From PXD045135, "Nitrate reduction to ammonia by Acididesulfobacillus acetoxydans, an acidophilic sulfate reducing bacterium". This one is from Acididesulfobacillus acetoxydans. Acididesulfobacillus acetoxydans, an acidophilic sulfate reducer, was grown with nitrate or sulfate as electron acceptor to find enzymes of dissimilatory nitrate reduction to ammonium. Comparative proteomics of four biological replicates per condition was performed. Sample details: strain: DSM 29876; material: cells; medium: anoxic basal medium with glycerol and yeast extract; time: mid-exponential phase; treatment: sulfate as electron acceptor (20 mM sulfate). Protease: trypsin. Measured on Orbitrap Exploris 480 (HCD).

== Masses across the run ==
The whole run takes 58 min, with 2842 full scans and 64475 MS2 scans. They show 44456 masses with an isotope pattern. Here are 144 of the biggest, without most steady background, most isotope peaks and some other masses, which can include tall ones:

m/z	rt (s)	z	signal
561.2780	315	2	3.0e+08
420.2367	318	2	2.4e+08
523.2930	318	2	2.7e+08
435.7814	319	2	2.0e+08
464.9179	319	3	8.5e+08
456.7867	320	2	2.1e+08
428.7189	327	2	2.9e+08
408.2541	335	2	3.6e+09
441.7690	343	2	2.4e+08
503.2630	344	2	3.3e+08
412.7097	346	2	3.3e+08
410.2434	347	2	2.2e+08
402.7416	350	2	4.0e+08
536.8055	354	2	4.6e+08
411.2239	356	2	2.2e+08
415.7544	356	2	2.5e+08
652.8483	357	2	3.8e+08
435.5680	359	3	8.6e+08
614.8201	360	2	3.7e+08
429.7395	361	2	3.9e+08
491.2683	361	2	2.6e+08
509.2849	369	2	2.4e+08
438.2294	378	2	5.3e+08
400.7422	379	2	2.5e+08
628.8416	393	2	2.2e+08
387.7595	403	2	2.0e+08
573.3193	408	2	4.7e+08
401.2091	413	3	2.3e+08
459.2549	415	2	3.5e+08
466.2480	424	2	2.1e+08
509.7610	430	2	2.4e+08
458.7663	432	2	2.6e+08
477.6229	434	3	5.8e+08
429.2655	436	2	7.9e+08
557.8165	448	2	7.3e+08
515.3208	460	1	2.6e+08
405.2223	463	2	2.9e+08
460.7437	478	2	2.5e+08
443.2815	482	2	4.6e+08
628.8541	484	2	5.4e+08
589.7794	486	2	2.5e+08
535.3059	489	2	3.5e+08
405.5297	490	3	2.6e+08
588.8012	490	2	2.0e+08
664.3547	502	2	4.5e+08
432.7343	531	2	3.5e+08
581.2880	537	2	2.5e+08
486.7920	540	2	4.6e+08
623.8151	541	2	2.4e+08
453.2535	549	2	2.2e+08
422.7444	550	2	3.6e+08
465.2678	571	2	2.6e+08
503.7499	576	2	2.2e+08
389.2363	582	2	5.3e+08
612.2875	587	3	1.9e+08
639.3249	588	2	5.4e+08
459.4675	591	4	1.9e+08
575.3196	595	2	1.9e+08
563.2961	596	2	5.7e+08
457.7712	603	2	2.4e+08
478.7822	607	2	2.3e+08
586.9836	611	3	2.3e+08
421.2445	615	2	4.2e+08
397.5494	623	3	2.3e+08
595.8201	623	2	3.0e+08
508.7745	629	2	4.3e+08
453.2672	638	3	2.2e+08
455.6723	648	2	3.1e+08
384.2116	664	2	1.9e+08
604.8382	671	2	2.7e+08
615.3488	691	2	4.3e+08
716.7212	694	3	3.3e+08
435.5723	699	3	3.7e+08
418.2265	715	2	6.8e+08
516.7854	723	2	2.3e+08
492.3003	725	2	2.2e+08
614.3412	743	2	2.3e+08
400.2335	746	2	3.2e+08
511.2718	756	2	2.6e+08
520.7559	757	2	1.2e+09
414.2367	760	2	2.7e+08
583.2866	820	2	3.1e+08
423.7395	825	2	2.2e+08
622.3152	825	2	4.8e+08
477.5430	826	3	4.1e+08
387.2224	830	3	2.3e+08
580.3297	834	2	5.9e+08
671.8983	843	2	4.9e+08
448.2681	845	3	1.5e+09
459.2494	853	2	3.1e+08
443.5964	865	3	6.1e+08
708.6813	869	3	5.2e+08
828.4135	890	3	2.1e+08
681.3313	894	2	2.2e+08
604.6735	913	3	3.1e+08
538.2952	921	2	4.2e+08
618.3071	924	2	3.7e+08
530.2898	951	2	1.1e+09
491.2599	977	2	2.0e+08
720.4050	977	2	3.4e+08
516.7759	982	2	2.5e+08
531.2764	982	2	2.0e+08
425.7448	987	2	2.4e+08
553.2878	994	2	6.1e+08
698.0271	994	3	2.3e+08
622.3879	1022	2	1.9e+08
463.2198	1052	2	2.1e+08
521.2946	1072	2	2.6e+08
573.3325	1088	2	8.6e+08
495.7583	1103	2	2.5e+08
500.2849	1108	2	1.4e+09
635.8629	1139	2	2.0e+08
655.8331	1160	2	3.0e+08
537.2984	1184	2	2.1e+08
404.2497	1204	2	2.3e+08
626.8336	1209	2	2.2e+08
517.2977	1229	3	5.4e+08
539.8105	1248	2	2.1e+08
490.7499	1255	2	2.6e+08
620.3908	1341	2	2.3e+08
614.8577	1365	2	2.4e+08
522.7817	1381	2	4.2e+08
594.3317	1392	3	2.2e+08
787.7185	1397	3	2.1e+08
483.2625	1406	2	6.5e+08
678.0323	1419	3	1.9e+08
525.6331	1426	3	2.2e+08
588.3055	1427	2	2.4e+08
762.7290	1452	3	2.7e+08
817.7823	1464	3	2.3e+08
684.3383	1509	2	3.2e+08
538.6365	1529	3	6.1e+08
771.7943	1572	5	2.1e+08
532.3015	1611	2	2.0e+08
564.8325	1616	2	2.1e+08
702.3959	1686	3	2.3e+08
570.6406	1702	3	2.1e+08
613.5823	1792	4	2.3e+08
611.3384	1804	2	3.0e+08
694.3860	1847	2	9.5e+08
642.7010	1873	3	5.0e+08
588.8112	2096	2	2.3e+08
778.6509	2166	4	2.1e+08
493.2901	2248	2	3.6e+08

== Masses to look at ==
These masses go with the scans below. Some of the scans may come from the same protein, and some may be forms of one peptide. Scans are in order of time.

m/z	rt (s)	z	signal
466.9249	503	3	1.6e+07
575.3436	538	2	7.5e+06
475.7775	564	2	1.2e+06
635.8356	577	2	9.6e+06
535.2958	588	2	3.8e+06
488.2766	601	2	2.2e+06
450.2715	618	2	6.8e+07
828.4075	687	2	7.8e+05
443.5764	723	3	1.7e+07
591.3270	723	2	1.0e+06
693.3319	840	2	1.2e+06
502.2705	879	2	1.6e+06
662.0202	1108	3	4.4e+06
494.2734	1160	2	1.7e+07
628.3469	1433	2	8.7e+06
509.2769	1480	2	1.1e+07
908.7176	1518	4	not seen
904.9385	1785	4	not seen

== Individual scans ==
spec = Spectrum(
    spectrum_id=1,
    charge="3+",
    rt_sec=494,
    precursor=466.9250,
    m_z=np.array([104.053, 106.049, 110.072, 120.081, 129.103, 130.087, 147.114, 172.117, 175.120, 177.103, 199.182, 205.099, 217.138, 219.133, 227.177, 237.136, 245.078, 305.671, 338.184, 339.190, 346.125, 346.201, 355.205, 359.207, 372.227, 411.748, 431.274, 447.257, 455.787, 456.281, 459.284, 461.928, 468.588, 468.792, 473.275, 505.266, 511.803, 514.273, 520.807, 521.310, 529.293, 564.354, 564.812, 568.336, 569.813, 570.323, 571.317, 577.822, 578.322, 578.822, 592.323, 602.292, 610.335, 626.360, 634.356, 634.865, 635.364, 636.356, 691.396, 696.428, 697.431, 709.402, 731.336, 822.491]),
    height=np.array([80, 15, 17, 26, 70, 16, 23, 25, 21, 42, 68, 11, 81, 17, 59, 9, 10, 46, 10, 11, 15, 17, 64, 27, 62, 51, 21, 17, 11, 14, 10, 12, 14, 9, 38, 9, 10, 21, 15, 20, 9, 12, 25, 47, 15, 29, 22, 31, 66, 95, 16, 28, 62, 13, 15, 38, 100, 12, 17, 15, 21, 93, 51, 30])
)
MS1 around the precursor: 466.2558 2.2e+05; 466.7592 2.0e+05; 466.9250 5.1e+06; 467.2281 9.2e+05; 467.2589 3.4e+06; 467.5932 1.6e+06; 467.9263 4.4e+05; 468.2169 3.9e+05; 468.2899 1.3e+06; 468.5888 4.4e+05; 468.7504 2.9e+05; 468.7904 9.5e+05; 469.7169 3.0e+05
Assigned peaks: 104.053 imm. M, 110.072 imm. H, 129.103 y1-H2O, 130.087 y1-NH3, 147.114 y1, 217.138 a2, 431.274 y4, 455.787 y8(2+), 568.336 y5, 577.822 y10(2+), 634.356 y11(2+), 696.428 y6
Proposed peptide: MLDETLKHAGRK
Reliability: 99%

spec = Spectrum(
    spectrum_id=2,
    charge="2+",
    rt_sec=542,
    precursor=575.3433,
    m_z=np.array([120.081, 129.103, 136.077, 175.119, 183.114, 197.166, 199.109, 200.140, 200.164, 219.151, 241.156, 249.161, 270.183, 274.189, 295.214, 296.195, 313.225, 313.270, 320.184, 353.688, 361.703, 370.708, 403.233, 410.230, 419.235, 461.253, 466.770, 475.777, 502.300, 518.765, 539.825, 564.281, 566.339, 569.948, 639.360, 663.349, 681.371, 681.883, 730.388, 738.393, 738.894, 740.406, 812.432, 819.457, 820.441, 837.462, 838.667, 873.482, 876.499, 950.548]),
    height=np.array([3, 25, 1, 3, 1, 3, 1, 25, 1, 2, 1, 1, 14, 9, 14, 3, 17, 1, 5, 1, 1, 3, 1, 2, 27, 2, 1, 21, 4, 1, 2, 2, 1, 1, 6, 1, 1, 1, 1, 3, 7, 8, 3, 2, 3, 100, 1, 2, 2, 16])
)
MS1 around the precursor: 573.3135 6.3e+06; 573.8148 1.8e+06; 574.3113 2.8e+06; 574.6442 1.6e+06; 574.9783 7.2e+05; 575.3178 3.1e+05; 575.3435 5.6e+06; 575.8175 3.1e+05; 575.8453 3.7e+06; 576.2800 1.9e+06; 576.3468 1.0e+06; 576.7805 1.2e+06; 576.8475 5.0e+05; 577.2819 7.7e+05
Assigned peaks: 175.119 y1, 183.114 b2-NH3, 199.109 PT internal, 200.140 b2, 274.189 y2, 295.214 b3-H2O, 296.195 b3-NH3, 313.225 b3, 320.184 y5(2+), 361.703 y6-H2O(2+), 370.708 y6(2+), 403.233 y3, 410.230 y7-H2O(2+), 419.235 y7(2+), 466.770 y8-H2O(2+), 475.777 y8(2+), 502.300 y4, 539.825 y9(2+), 564.281 PTHVE internal, 566.339 prec-H2O(2+), 639.360 y5, 663.349 PTHVEV internal, 740.406 y6, 819.457 y7-H2O, 820.441 y7-NH3, 837.462 y7, 876.499 b8, 950.548 y8
Proposed peptide: AKLPTHVEVR
Reliability: 99%

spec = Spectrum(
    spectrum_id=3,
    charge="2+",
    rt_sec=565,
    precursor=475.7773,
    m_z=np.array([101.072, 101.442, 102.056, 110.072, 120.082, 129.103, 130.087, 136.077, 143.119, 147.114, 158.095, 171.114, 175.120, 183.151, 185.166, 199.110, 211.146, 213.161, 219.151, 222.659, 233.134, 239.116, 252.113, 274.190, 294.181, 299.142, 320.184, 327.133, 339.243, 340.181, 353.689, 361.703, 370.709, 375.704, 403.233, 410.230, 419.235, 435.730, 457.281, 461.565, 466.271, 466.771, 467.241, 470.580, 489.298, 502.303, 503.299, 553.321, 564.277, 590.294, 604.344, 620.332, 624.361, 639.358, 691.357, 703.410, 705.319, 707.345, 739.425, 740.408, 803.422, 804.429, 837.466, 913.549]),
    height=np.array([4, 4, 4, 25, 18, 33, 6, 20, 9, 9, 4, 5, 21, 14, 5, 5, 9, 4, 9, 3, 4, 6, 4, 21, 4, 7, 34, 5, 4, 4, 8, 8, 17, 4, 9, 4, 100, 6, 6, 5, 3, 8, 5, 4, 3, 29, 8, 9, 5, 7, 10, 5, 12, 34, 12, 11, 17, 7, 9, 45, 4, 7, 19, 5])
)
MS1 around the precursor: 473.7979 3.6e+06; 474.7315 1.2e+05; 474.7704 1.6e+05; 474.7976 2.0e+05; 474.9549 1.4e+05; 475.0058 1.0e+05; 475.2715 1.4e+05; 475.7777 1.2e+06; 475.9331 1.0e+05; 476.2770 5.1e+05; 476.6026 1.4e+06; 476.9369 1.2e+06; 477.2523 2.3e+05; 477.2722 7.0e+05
Relative to scan 2, this peptide measures about 199.13 Da lighter. The peaks in common include scan 2's y3, y4, y5, y5(2+), y6, y6(2+), y7 and y7(2+).
Assigned peaks: 102.056 imm. E, 110.072 imm. H, 158.095 y1-NH3, 175.120 y1, 183.151 a2, 199.110 PT internal, 211.146 b2, 239.116 TH internal, 274.190 y2, 294.181 b3-H2O, 320.184 y5(2+), 361.703 y6-H2O(2+), 370.709 y6(2+), 403.233 y3, 410.230 y7-H2O(2+), 419.235 y7(2+), 466.771 prec-H2O(2+), 502.303 y4, 564.277 PTHVE internal, 639.358 y5, 740.408 y6, 837.466 y7
Proposed peptide: LPTHVEVR
Reliability: 99%
Probable second peptide in the scan: AVQESPIVTERAK, charge 3, m/z 476.60; its peaks: 147.114 y1, 171.114 b2, 503.299 y4, 604.344 y5, 703.410 y6, 913.549 y8

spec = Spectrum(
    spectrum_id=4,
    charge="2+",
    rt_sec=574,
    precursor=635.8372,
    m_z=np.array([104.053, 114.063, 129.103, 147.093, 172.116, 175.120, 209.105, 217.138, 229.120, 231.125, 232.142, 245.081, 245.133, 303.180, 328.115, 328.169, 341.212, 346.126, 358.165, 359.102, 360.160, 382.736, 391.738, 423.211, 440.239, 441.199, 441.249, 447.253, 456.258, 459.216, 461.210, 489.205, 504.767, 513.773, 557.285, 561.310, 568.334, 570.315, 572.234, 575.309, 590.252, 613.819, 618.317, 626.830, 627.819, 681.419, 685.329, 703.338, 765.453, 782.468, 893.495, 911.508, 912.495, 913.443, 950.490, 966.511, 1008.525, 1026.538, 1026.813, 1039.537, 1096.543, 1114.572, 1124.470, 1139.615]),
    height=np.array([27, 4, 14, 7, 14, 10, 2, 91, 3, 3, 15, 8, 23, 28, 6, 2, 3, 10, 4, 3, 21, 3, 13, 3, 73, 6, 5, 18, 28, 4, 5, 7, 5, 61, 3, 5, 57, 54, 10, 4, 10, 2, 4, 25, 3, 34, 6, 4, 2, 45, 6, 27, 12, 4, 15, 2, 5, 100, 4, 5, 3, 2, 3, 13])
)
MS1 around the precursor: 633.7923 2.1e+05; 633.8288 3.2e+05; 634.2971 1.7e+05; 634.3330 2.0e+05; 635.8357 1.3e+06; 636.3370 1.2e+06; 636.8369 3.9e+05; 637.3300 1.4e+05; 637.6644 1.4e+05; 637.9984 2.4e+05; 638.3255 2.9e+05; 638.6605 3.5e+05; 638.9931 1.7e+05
Relative to scan 1, the neutral mass is about 128.09 Da lighter. Moved by the same mass, divided by the ion's charge: scan 1's y4 to 303.180 (y3 here), y5 to 440.239 (y4 here), y6 to 568.334 (y5 here), y8(2+) to 391.738 (y7(2+) here), y10(2+) to 513.773 (y9(2+) here).
Assigned peaks: 104.053 imm. M, 175.120 y1, 209.105 HA internal, 217.138 a2, 229.120 LD internal, 232.142 y2, 245.133 b2, 303.180 y3, 328.115 DET-H2O internal, 341.212 y6(2+), 346.126 DET internal, 358.165 LDE internal, 360.160 b3, 382.736 y7-H2O(2+), 391.738 y7(2+), 423.211 y4-NH3, 440.239 y4, 447.253 y8-H2O(2+), 456.258 y8(2+), 461.210 a4, 489.205 b4, 504.767 y9-H2O(2+), 513.773 y9(2+), 561.310 y10-H2O(2+), 568.334 y5, 570.315 y10(2+), 590.252 b5, 626.830 prec-H2O(2+), 681.419 y6, 685.329 b6-H2O, 703.338 b6, 782.468 y7, 893.495 y8-H2O, 911.508 y8, 950.490 b8-H2O, 1008.525 y9-H2O, 1026.538 y9, 1039.537 b9, 1096.543 b10, 1139.615 y10
Proposed peptide: MLDETLKHAGR
Reliability: 99%

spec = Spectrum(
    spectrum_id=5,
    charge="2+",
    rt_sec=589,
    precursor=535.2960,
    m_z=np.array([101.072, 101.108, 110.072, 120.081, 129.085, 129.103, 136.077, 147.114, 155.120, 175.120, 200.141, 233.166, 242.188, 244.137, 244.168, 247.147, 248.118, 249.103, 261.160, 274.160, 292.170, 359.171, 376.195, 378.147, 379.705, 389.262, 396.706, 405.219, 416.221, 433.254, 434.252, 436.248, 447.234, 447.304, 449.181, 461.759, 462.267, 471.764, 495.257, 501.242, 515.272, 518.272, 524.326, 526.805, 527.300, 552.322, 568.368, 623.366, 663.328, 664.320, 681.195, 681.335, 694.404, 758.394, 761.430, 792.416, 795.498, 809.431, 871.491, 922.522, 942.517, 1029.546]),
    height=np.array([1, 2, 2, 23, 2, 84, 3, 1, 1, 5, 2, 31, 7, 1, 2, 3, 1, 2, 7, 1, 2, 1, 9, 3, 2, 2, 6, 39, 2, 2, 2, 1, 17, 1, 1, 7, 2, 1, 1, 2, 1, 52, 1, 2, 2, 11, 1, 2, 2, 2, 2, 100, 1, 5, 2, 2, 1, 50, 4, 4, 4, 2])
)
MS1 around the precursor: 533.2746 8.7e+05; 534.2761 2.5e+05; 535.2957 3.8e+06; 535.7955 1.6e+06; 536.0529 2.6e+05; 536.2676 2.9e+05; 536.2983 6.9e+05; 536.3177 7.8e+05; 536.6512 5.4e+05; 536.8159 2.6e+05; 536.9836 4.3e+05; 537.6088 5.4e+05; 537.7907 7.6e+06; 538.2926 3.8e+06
Assigned peaks: 101.108 imm. K, 120.081 imm. F, 136.077 imm. Y, 175.120 y1, 233.166 a2, 242.188 LK internal, 261.160 b2, 292.170 KY internal, 359.171 y4-NH3, 376.195 y4, 389.262 b3, 396.706 y8-NH3(2+), 405.219 y8(2+), 447.234 y5, 461.759 y9(2+), 501.242 y6-NH3, 518.272 y6, 524.326 a4, 552.322 b4, 623.366 b5, 663.328 y7-H2O, 681.335 y7, 694.404 b6, 809.431 y8, 922.522 y9
Proposed peptide: FLKYAAGGSR
Reliability: 99%

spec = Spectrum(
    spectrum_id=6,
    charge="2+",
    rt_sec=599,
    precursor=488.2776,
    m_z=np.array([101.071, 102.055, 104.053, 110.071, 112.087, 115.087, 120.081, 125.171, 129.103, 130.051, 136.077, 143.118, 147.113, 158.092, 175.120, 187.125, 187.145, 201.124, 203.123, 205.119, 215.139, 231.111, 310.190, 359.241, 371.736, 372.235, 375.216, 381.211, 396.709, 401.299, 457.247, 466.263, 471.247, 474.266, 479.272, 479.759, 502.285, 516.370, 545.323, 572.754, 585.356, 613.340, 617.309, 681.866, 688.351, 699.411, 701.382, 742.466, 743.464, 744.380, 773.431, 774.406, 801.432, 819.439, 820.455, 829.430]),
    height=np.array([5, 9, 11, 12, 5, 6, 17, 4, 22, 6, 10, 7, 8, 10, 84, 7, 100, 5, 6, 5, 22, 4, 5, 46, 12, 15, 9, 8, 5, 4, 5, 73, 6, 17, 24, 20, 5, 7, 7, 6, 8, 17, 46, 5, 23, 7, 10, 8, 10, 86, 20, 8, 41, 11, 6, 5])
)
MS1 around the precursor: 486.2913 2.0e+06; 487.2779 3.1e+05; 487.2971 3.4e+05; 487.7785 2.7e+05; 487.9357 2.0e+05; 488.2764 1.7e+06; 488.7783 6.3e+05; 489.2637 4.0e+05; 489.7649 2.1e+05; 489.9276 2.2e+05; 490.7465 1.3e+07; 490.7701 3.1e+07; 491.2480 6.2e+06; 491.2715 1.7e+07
Assigned peaks: 104.053 imm. M, 112.087 imm. R-NH3, 158.092 y1-NH3, 175.120 y1, 187.145 a2, 215.139 b2, 359.241 y3, 381.211 y6(2+), 457.247 y4-NH3, 474.266 y4, 479.272 prec-H2O(2+), 479.759 prec-NH3(2+), 502.285 b4, 613.340 y5-NH3, 617.309 b5, 688.351 b6, 744.380 y6-NH3, 801.432 b7
Proposed peptide: TIMRDAIR
Reliability: 98%

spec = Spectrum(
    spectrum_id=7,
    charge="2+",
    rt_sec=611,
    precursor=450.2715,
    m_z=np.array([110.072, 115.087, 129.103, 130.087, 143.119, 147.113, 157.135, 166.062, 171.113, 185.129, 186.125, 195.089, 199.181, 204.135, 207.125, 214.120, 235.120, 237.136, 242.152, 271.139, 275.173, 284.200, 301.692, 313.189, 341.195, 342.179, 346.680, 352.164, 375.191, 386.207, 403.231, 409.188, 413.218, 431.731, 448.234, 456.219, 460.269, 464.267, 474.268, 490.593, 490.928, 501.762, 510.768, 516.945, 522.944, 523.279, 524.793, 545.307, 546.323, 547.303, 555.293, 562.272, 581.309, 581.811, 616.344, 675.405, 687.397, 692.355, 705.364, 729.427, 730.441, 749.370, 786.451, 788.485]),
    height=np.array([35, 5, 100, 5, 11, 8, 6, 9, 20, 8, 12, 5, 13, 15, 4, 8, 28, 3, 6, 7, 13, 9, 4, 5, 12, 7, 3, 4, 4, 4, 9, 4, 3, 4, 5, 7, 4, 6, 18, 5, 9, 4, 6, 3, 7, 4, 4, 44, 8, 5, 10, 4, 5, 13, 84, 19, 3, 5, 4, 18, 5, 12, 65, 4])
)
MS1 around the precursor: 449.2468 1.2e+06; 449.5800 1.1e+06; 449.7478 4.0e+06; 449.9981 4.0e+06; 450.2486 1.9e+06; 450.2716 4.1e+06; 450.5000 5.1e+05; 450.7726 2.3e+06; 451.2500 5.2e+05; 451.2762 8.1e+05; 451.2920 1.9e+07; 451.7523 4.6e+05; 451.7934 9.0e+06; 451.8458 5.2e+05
Assigned peaks: 129.103 y1-H2O, 130.087 y1-NH3, 143.119 a2, 147.113 y1, 157.135 IA-CO internal, 171.113 b2, 185.129 IA internal, 186.125 y2-H2O, 204.135 y2, 214.120 AAA internal, 242.152 GIA internal, 271.139 AAQ internal, 275.173 y3, 284.200 b3, 313.189 GIAA internal, 342.179 AAAQ internal, 386.207 y4-NH3, 403.231 y4, 474.268 y5, 545.307 y6, 616.344 y7, 729.427 y8, 786.451 y9
Proposed peptide: IGIAAAQAGK
Reliability: 99%
Probable second peptide in the scan: TKPHVNVGTIGHVDHGK, charge 4, m/z 449.75; its peaks: 341.195 y3, 456.219 y4, 464.267 b4, 555.293 y5, 692.355 y6, 749.370 y7

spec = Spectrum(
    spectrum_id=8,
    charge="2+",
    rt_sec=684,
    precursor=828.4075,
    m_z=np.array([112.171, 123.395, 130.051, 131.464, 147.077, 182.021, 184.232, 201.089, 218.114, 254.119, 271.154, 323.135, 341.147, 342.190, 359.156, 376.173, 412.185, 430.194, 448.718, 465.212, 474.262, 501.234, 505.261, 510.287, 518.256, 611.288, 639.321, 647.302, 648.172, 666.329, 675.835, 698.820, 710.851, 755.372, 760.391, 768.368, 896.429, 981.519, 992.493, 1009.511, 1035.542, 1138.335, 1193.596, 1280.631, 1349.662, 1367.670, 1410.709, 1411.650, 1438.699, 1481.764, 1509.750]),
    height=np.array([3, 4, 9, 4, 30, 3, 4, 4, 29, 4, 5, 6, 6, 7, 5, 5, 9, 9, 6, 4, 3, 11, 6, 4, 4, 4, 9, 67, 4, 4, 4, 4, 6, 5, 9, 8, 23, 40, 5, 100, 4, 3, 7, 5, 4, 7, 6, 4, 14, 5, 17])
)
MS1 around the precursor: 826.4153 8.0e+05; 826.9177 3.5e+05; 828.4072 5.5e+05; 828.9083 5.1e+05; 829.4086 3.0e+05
Assigned peaks: 130.051 y1-NH3, 147.077 y1, 201.089 y2-NH3, 218.114 y2, 271.154 b2, 342.190 b3, 359.156 y4-NH3, 430.194 PSSSA internal, 448.718 b8(2+), 501.234 PSSSAA internal, 505.261 b9(2+), 510.287 b5, 639.321 b6, 647.302 y7, 710.851 b14-H2O(2+), 755.372 b15(2+), 760.391 y8, 768.368 b7, 896.429 b8, 981.519 a9, 992.493 b9-NH3, 1009.511 b9, 1193.596 b11, 1280.631 b12, 1349.662 b13-H2O, 1367.670 b13, 1410.709 a14, 1438.699 b14, 1509.750 b15
Proposed peptide: NRAPAEEQLPSSSAAQ
Reliability: 99%

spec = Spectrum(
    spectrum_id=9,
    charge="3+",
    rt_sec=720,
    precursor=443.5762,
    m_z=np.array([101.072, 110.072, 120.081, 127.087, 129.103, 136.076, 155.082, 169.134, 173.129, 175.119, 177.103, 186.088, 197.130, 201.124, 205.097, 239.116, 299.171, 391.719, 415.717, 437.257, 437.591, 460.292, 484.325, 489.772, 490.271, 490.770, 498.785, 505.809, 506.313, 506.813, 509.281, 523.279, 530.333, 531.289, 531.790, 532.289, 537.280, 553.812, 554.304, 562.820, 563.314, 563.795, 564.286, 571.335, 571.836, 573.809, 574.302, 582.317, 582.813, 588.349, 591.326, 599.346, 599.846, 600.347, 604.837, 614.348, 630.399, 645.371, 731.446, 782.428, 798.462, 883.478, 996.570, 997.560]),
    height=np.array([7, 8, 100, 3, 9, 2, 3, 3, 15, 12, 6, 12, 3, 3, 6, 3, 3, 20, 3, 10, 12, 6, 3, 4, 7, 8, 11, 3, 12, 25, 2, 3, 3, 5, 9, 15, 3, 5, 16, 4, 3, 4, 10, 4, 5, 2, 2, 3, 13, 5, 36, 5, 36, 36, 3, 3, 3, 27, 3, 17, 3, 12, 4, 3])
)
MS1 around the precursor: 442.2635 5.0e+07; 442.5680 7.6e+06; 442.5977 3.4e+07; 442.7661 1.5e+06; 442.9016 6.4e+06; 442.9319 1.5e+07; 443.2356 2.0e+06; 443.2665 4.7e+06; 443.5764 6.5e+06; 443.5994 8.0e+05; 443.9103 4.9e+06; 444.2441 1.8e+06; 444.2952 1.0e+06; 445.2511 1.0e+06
Assigned peaks: 101.072 imm. Q, 110.072 imm. H, 120.081 imm. F, 175.119 y1, 177.103 a2, 186.088 GQ internal, 205.097 b2, 239.116 TH internal, 299.171 GQL internal, 391.719 y7(2+), 460.292 y4, 490.271 y9-NH3(2+), 490.770 y9-NH3(2+) isotope, 498.785 y9(2+), 553.812 y10-H2O(2+), 554.304 y10-NH3(2+), 562.820 y10(2+), 582.317 y11-H2O(2+), 582.813 y11-NH3(2+), 588.349 y5, 591.326 y11(2+), 645.371 y6, 782.428 y7, 883.478 y8, 996.570 y9
Proposed peptide: FGQLTHGQATIR
Reliability: 99%

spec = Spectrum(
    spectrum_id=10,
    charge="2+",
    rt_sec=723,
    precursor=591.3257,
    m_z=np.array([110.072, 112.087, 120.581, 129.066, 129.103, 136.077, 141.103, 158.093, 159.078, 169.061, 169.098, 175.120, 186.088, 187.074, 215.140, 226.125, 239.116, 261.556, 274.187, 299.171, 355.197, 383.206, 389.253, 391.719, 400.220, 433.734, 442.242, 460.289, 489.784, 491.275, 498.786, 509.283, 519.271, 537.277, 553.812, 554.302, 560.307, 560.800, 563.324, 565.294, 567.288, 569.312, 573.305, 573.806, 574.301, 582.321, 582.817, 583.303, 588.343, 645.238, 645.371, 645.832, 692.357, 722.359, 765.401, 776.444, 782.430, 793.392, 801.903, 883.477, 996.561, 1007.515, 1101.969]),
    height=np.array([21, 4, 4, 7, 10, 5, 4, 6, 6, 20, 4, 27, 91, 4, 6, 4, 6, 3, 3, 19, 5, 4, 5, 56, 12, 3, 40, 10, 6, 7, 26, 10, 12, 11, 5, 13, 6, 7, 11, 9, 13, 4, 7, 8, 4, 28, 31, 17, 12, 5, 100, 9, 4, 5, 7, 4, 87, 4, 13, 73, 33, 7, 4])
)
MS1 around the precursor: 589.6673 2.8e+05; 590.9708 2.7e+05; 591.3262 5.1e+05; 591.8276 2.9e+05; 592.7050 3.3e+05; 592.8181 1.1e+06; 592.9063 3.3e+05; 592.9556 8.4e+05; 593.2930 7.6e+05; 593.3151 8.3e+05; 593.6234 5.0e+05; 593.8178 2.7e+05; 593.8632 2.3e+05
Relative to scan 9, the neutral mass is about 147.07 Da lighter. The two peak together, so the shorter may have broken off the longer in the ion source. Shared peaks include scan 9's y4, y5, y6, y7, y7(2+), y8, y9 and y9(2+).
Assigned peaks: 110.072 imm. H, 112.087 imm. R-NH3, 158.093 a2, 169.061 b2-NH3, 175.120 y1, 186.088 b2, 215.140 LT internal, 239.116 TH internal, 299.171 b3, 383.206 y7-NH3(2+), 389.253 y3, 391.719 y7(2+), 400.220 b4, 433.734 y8-NH3(2+), 442.242 y8(2+), 460.289 y4, 489.784 y9-H2O(2+), 498.786 y9(2+), 509.283 a5, 519.271 b5-H2O, 537.277 b5, 553.812 y10-H2O(2+), 554.302 y10-NH3(2+), 582.321 prec-H2O(2+), 582.817 prec-NH3(2+), 588.343 y5, 645.371 y6, 722.359 b7, 765.401 y7-NH3, 782.430 y7, 793.392 b8, 883.477 y8, 996.561 y9
Proposed peptide: GQLTHGQATIR
Reliability: 99%

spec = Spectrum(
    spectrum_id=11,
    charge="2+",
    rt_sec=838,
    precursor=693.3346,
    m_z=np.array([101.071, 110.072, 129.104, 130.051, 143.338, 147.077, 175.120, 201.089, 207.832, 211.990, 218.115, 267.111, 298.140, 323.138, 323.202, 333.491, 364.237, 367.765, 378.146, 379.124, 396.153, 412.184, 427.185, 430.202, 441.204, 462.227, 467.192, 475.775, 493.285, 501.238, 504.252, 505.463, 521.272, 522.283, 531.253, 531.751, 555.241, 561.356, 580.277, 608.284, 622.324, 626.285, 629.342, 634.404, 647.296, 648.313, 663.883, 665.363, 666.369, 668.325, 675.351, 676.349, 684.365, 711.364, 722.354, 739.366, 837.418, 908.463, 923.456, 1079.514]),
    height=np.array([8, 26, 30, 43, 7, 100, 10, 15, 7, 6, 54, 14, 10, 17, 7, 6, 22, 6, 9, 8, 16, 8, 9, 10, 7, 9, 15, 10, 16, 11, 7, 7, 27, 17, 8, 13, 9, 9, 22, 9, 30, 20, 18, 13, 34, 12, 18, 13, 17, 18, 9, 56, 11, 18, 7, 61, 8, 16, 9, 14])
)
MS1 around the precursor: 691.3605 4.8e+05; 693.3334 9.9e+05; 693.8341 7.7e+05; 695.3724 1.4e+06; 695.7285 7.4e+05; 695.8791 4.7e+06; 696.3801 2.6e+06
Against scan 8, this peptide measures about 270.15 Da lighter. Recurring here: that scan's y1, y2 and y7. Moved by the same mass: that scan's b8 to 626.285 (b6 here), b9 to 739.366 (b7 here), b11 to 923.456 (b9 here).
Assigned peaks: 101.071 imm. Q, 130.051 y1-NH3, 147.077 y1, 201.089 y2-NH3, 218.115 y2, 298.140 PAE internal, 427.185 PAEE internal, 555.241 PAEEQ internal, 626.285 b6, 647.296 y7, 668.325 PAEEQL internal, 739.366 b7, 923.456 b9, 1079.514 b11-H2O
Proposed peptide: APAEEQLPSSSAAQ
Reliability: 90%

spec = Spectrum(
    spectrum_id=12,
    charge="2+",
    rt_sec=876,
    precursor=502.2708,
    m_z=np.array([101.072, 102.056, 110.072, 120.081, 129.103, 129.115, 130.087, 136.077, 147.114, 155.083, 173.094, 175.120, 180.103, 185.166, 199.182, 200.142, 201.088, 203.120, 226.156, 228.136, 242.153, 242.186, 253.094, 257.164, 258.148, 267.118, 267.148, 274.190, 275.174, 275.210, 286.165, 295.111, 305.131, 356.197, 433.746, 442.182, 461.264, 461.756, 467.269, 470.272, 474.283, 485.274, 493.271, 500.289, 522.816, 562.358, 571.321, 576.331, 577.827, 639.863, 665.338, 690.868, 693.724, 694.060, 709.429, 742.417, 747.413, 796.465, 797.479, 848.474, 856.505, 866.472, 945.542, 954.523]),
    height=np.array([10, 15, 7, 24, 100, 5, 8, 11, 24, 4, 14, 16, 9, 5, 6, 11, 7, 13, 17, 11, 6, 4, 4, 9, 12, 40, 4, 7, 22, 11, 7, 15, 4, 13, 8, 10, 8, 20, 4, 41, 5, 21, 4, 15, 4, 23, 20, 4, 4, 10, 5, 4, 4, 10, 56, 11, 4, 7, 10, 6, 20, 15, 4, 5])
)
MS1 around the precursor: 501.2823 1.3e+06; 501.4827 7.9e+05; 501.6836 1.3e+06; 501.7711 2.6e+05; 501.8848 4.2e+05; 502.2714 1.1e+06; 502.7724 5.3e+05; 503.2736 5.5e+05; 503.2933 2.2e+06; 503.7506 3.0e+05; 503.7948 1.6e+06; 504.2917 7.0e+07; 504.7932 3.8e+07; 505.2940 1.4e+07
Assigned peaks: 120.081 imm. F, 129.103 y1-H2O, 130.087 y1-NH3, 147.114 y1, 267.118 a2, 275.210 y2, 295.111 b2, 442.182 b3, 470.272 prec-CH4SO(2+), 562.358 y5, 709.429 y6, 856.505 y7
Proposed peptide: M(ox)FFSSLKK
Reliability: 99%

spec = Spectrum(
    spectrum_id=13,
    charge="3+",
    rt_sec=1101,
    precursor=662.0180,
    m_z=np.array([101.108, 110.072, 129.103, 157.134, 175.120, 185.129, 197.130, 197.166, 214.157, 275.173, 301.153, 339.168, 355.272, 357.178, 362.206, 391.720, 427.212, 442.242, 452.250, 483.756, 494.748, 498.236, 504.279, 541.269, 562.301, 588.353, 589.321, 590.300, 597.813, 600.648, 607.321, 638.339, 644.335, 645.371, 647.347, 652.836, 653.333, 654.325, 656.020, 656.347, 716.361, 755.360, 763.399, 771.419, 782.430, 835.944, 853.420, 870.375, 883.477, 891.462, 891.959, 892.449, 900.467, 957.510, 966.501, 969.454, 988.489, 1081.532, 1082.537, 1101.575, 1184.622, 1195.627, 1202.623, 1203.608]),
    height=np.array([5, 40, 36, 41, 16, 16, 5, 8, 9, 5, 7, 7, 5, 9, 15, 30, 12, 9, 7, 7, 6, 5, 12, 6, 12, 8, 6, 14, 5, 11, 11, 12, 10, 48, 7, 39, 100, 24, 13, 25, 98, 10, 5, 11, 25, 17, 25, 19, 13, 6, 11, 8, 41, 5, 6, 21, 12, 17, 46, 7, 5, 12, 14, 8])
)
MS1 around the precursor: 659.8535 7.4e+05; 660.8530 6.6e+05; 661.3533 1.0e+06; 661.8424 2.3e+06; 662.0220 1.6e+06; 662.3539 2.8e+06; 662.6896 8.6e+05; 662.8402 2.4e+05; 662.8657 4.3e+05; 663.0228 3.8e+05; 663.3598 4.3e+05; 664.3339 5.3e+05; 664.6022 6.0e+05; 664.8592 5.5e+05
Compared with scan 9, the neutral mass is about 655.33 Da heavier. Shared peaks include that scan's y1, y5, y6, y7, y7(2+) and y8.
Assigned peaks: 110.072 imm. H, 157.134 a2, 175.120 y1, 185.129 b2, 301.153 QAT internal, 391.720 y7(2+), 442.242 y8(2+), 494.748 b9(2+), 588.353 y5, 600.648 y16(3+), 638.339 y17(3+), 645.371 y6, 656.020 prec-H2O(3+), 771.419 y14(2+), 782.430 y7, 835.944 y15(2+), 883.477 y8, 891.462 y16-H2O(2+), 891.959 y16-NH3(2+), 900.467 y16(2+), 988.489 b9, 1101.575 b10, 1184.622 b11-H2O, 1202.623 b11
Proposed peptide: ALEEGRFGQLTHGQATIR
Reliability: 99%
Probable second peptide in the scan: KIIVDTYGGMAR, charge 2, m/z 662.36; its peaks: 355.272 b3, 969.454 y9, 1082.537 y10, 1195.627 y11

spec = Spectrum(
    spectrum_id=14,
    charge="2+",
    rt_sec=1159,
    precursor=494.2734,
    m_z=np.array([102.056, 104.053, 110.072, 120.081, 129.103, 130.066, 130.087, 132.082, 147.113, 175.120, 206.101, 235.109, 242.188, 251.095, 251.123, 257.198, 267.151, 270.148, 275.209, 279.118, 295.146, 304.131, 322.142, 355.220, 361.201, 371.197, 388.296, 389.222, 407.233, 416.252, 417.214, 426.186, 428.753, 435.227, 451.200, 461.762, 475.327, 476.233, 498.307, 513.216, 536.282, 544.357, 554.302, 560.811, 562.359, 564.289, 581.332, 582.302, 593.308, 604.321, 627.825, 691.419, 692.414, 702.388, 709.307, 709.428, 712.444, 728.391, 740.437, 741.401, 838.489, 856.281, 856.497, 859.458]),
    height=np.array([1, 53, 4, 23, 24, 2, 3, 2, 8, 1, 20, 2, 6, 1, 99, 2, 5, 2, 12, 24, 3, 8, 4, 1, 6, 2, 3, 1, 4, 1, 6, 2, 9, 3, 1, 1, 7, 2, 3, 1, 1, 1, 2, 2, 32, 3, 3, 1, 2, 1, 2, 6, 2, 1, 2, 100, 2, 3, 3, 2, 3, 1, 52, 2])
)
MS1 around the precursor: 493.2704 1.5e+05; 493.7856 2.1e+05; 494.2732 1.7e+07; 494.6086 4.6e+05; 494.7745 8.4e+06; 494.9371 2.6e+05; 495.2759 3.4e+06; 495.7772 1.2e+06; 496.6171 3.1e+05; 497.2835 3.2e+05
Against scan 12, this peptide measures about 15.99 Da lighter. Recurring here: that scan's y1, y2, y5, y6 and y7. Shifted by that mass: scan 12's b2 to 279.118, b3 to 426.186.
Assigned peaks: 104.053 imm. M, 120.081 imm. F, 129.103 y1-H2O, 130.087 y1-NH3, 147.113 y1, 235.109 FS internal, 242.188 LK internal, 251.123 a2, 257.198 y2-H2O, 267.151 FF-CO internal, 275.209 y2, 279.118 b2, 295.146 FF internal, 304.131 FSS-H2O internal, 322.142 FSS internal, 355.220 y6(2+), 388.296 y3, 416.252 SSLK internal, 426.186 b3, 428.753 y7(2+), 435.227 FSSL internal, 475.327 y4, 513.216 b4, 562.359 y5, 691.419 y6-H2O, 709.428 y6, 838.489 y7-H2O, 856.497 y7
Proposed peptide: MFFSSLKK
Reliability: 99%

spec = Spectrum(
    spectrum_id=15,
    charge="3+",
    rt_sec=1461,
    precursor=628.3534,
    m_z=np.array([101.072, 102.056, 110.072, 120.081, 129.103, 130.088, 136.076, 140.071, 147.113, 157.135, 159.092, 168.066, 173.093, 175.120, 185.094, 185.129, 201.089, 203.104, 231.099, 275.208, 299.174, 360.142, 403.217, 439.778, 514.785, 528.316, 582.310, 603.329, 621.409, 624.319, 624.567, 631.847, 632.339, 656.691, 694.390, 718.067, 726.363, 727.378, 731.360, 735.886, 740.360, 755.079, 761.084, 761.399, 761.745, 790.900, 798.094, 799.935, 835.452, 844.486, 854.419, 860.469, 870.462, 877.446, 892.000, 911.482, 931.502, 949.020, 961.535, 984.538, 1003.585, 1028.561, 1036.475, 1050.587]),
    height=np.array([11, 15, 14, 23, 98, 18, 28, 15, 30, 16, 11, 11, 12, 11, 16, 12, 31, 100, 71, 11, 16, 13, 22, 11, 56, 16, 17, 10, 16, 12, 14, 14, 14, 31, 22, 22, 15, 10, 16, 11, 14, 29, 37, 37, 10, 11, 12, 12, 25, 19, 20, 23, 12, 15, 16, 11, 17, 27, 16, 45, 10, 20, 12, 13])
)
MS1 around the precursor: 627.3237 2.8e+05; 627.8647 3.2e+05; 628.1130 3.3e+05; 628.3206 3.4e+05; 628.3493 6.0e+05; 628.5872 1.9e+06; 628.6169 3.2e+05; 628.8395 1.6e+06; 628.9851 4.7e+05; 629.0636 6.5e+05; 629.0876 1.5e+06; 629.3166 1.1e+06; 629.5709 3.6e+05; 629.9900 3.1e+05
Assigned peaks: none made
Proposed peptide: unidentified

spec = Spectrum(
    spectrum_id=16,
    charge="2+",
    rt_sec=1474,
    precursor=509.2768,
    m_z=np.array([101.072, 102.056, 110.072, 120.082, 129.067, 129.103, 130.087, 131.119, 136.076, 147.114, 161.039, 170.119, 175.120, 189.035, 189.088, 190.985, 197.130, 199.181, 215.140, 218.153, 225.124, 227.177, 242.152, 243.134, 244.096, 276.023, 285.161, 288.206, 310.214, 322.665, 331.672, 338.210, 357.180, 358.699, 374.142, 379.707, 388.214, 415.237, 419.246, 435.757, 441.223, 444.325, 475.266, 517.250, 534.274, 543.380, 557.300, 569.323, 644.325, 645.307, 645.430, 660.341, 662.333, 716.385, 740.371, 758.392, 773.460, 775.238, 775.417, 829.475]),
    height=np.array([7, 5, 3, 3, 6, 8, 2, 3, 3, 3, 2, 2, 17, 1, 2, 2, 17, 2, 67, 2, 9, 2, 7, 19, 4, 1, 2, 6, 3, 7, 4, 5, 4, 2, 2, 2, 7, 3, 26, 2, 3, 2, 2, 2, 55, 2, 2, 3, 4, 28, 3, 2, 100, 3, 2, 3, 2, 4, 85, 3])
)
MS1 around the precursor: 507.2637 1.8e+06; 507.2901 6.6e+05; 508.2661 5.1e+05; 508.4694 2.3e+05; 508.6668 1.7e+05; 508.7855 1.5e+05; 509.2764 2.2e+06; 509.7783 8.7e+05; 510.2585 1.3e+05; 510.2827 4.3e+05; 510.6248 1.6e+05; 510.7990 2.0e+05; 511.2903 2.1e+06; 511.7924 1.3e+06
Assigned peaks: 101.072 imm. Q, 102.056 a1, 175.120 y1, 199.181 II-CO internal, 215.140 a2, 225.124 b2-H2O, 227.177 II internal, 242.152 IQ internal, 243.134 b2, 244.096 QD internal, 288.206 y2, 322.665 y5-H2O(2+), 331.672 y5(2+), 338.210 b3-H2O, 357.180 IQD internal, 388.214 y6(2+), 419.246 y3, 435.757 y7-H2O(2+), 517.250 y4-NH3, 534.274 y4, 644.325 y5-H2O, 645.307 y5-NH3, 662.333 y5, 758.392 y6-NH3, 775.417 y6
Proposed peptide: EIIQDMIR
Reliability: 99%

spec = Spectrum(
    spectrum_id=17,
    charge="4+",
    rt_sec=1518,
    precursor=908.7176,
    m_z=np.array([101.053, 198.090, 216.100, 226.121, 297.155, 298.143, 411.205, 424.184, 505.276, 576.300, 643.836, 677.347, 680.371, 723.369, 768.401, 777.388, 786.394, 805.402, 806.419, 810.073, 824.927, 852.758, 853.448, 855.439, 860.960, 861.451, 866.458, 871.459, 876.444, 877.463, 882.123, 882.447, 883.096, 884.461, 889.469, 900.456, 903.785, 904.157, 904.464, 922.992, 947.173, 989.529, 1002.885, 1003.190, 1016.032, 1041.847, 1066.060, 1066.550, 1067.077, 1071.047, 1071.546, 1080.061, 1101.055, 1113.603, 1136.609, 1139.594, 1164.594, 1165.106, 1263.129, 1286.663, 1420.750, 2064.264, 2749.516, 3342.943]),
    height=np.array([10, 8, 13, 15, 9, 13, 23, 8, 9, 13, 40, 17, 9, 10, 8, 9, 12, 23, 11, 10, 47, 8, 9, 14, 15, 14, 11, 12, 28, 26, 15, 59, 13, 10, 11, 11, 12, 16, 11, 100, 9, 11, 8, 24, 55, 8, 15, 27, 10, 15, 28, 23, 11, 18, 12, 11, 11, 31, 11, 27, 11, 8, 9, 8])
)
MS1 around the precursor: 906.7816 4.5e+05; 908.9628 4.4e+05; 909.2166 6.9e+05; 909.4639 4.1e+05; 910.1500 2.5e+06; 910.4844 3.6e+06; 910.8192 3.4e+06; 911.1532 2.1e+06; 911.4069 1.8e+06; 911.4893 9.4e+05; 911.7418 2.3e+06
Assigned peaks: 198.090 b2-H2O, 216.100 b2, 424.184 b4-NH3, 576.300 y6, 643.836 y13(2+), 677.347 y7, 805.402 y8, 876.444 y9, 904.464 prec-NH3(4+), 989.529 y10, 1139.594 y33(3+), 1164.594 b22-H2O(2+), 1286.663 y13
Proposed peptide: QSPQANPAPVEEIREKTNGEVAPEALAQTASAEAK
Reliability: 60%
Next best: other (40%)

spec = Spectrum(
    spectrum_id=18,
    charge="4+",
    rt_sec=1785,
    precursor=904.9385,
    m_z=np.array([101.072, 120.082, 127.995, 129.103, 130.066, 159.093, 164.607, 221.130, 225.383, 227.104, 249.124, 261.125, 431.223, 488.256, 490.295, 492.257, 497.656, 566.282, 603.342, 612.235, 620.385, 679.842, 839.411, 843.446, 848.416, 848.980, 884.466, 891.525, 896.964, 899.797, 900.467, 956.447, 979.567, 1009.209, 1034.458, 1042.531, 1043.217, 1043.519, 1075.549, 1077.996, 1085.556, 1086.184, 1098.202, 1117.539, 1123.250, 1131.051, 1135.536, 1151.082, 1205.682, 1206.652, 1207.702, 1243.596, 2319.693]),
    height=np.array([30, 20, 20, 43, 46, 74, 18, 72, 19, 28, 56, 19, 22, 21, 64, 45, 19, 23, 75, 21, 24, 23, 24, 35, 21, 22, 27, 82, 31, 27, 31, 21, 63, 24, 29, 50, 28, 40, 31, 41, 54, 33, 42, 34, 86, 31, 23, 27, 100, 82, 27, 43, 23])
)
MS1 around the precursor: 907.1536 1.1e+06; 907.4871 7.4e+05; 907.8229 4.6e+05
Assigned peaks: none made
Proposed peptide: no peptide assigned

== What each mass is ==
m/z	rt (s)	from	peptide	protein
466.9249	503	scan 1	MLDETLKHAGRK	50S ribosomal protein L30e-like (A0A8S0Y1Z5)
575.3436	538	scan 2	AKLPTHVEVR	mRNA interferase (A0A8S0XB30)
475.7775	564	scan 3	LPTHVEVR	mRNA interferase (A0A8S0XB30)
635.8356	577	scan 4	MLDETLKHAGR	50S ribosomal protein L30e-like (A0A8S0Y1Z5)
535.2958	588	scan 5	FLKYAAGGSR	ATPase involved in chromosome partitioning (A0A8S0W5B9)
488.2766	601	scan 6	TIMRDAIR	ATPase involved in chromosome partitioning (A0A8S0W5B9)
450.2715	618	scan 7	IGIAAAQAGK	Myo-inositol 2-dehydrogenase (A0A8S0XAA5)
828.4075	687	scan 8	NRAPAEEQLPSSSAAQ	Uncharacterized protein (A0A8S0VXN0)
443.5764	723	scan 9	FGQLTHGQATIR	Myo-inositol 2-dehydrogenase (A0A8S0XAA5)
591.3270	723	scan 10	GQLTHGQATIR	Myo-inositol 2-dehydrogenase (A0A8S0XAA5)
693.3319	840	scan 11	APAEEQLPSSSAAQ	Uncharacterized protein (A0A8S0VXN0)
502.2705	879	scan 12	M(ox)FFSSLKK	Uncharacterized protein (A0A8S0VXN0)
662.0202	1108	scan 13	ALEEGRFGQLTHGQATIR	Myo-inositol 2-dehydrogenase (A0A8S0XAA5)
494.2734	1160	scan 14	MFFSSLKK	Uncharacterized protein (A0A8S0VXN0)
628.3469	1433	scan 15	unassigned	-
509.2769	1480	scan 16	EIIQDMIR	Myo-inositol 2-dehydrogenase (A0A8S0XAA5)
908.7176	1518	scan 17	QSPQANPAPVEEIREKTNGEVAPEALAQTASAEAK (uncertain)	Uncharacterized protein (A0A8S0VXN0), if the peptide is right
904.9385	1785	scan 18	unassigned	-

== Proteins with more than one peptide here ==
- Scans 1 and 4: 2 peptides of 50S ribosomal protein L30e-like (DEACI_0787, A0A8S0Y1Z5). These scans cover residues 1-12 of its 85 residues.
- Scans 2 and 3: 2 peptides of mRNA interferase (DEACI_1349, A0A8S0XB30). These scans cover residues 55-64 of its 117 residues.
- Scans 5 and 6: 2 peptides of ATPase involved in chromosome partitioning (DEACI_0310, A0A8S0W5B9). These scans cover residues 559-566 and 773-782 of its 896 residues.
- Scans 7, 9, 10, 13 and 16: 5 peptides of Myo-inositol 2-dehydrogenase (DEACI_0262, A0A8S0XAA5). These scans cover residues 86-95, 142-159 and 302-309 of its 354 residues.
- Scans 8, 11, 12 and 14: 3 peptides of Uncharacterized protein (DEACI_2559, A0A8S0VXN0). These scans cover residues 1-8 and 103-118 of its 118 residues. Scan 17 may belong here too.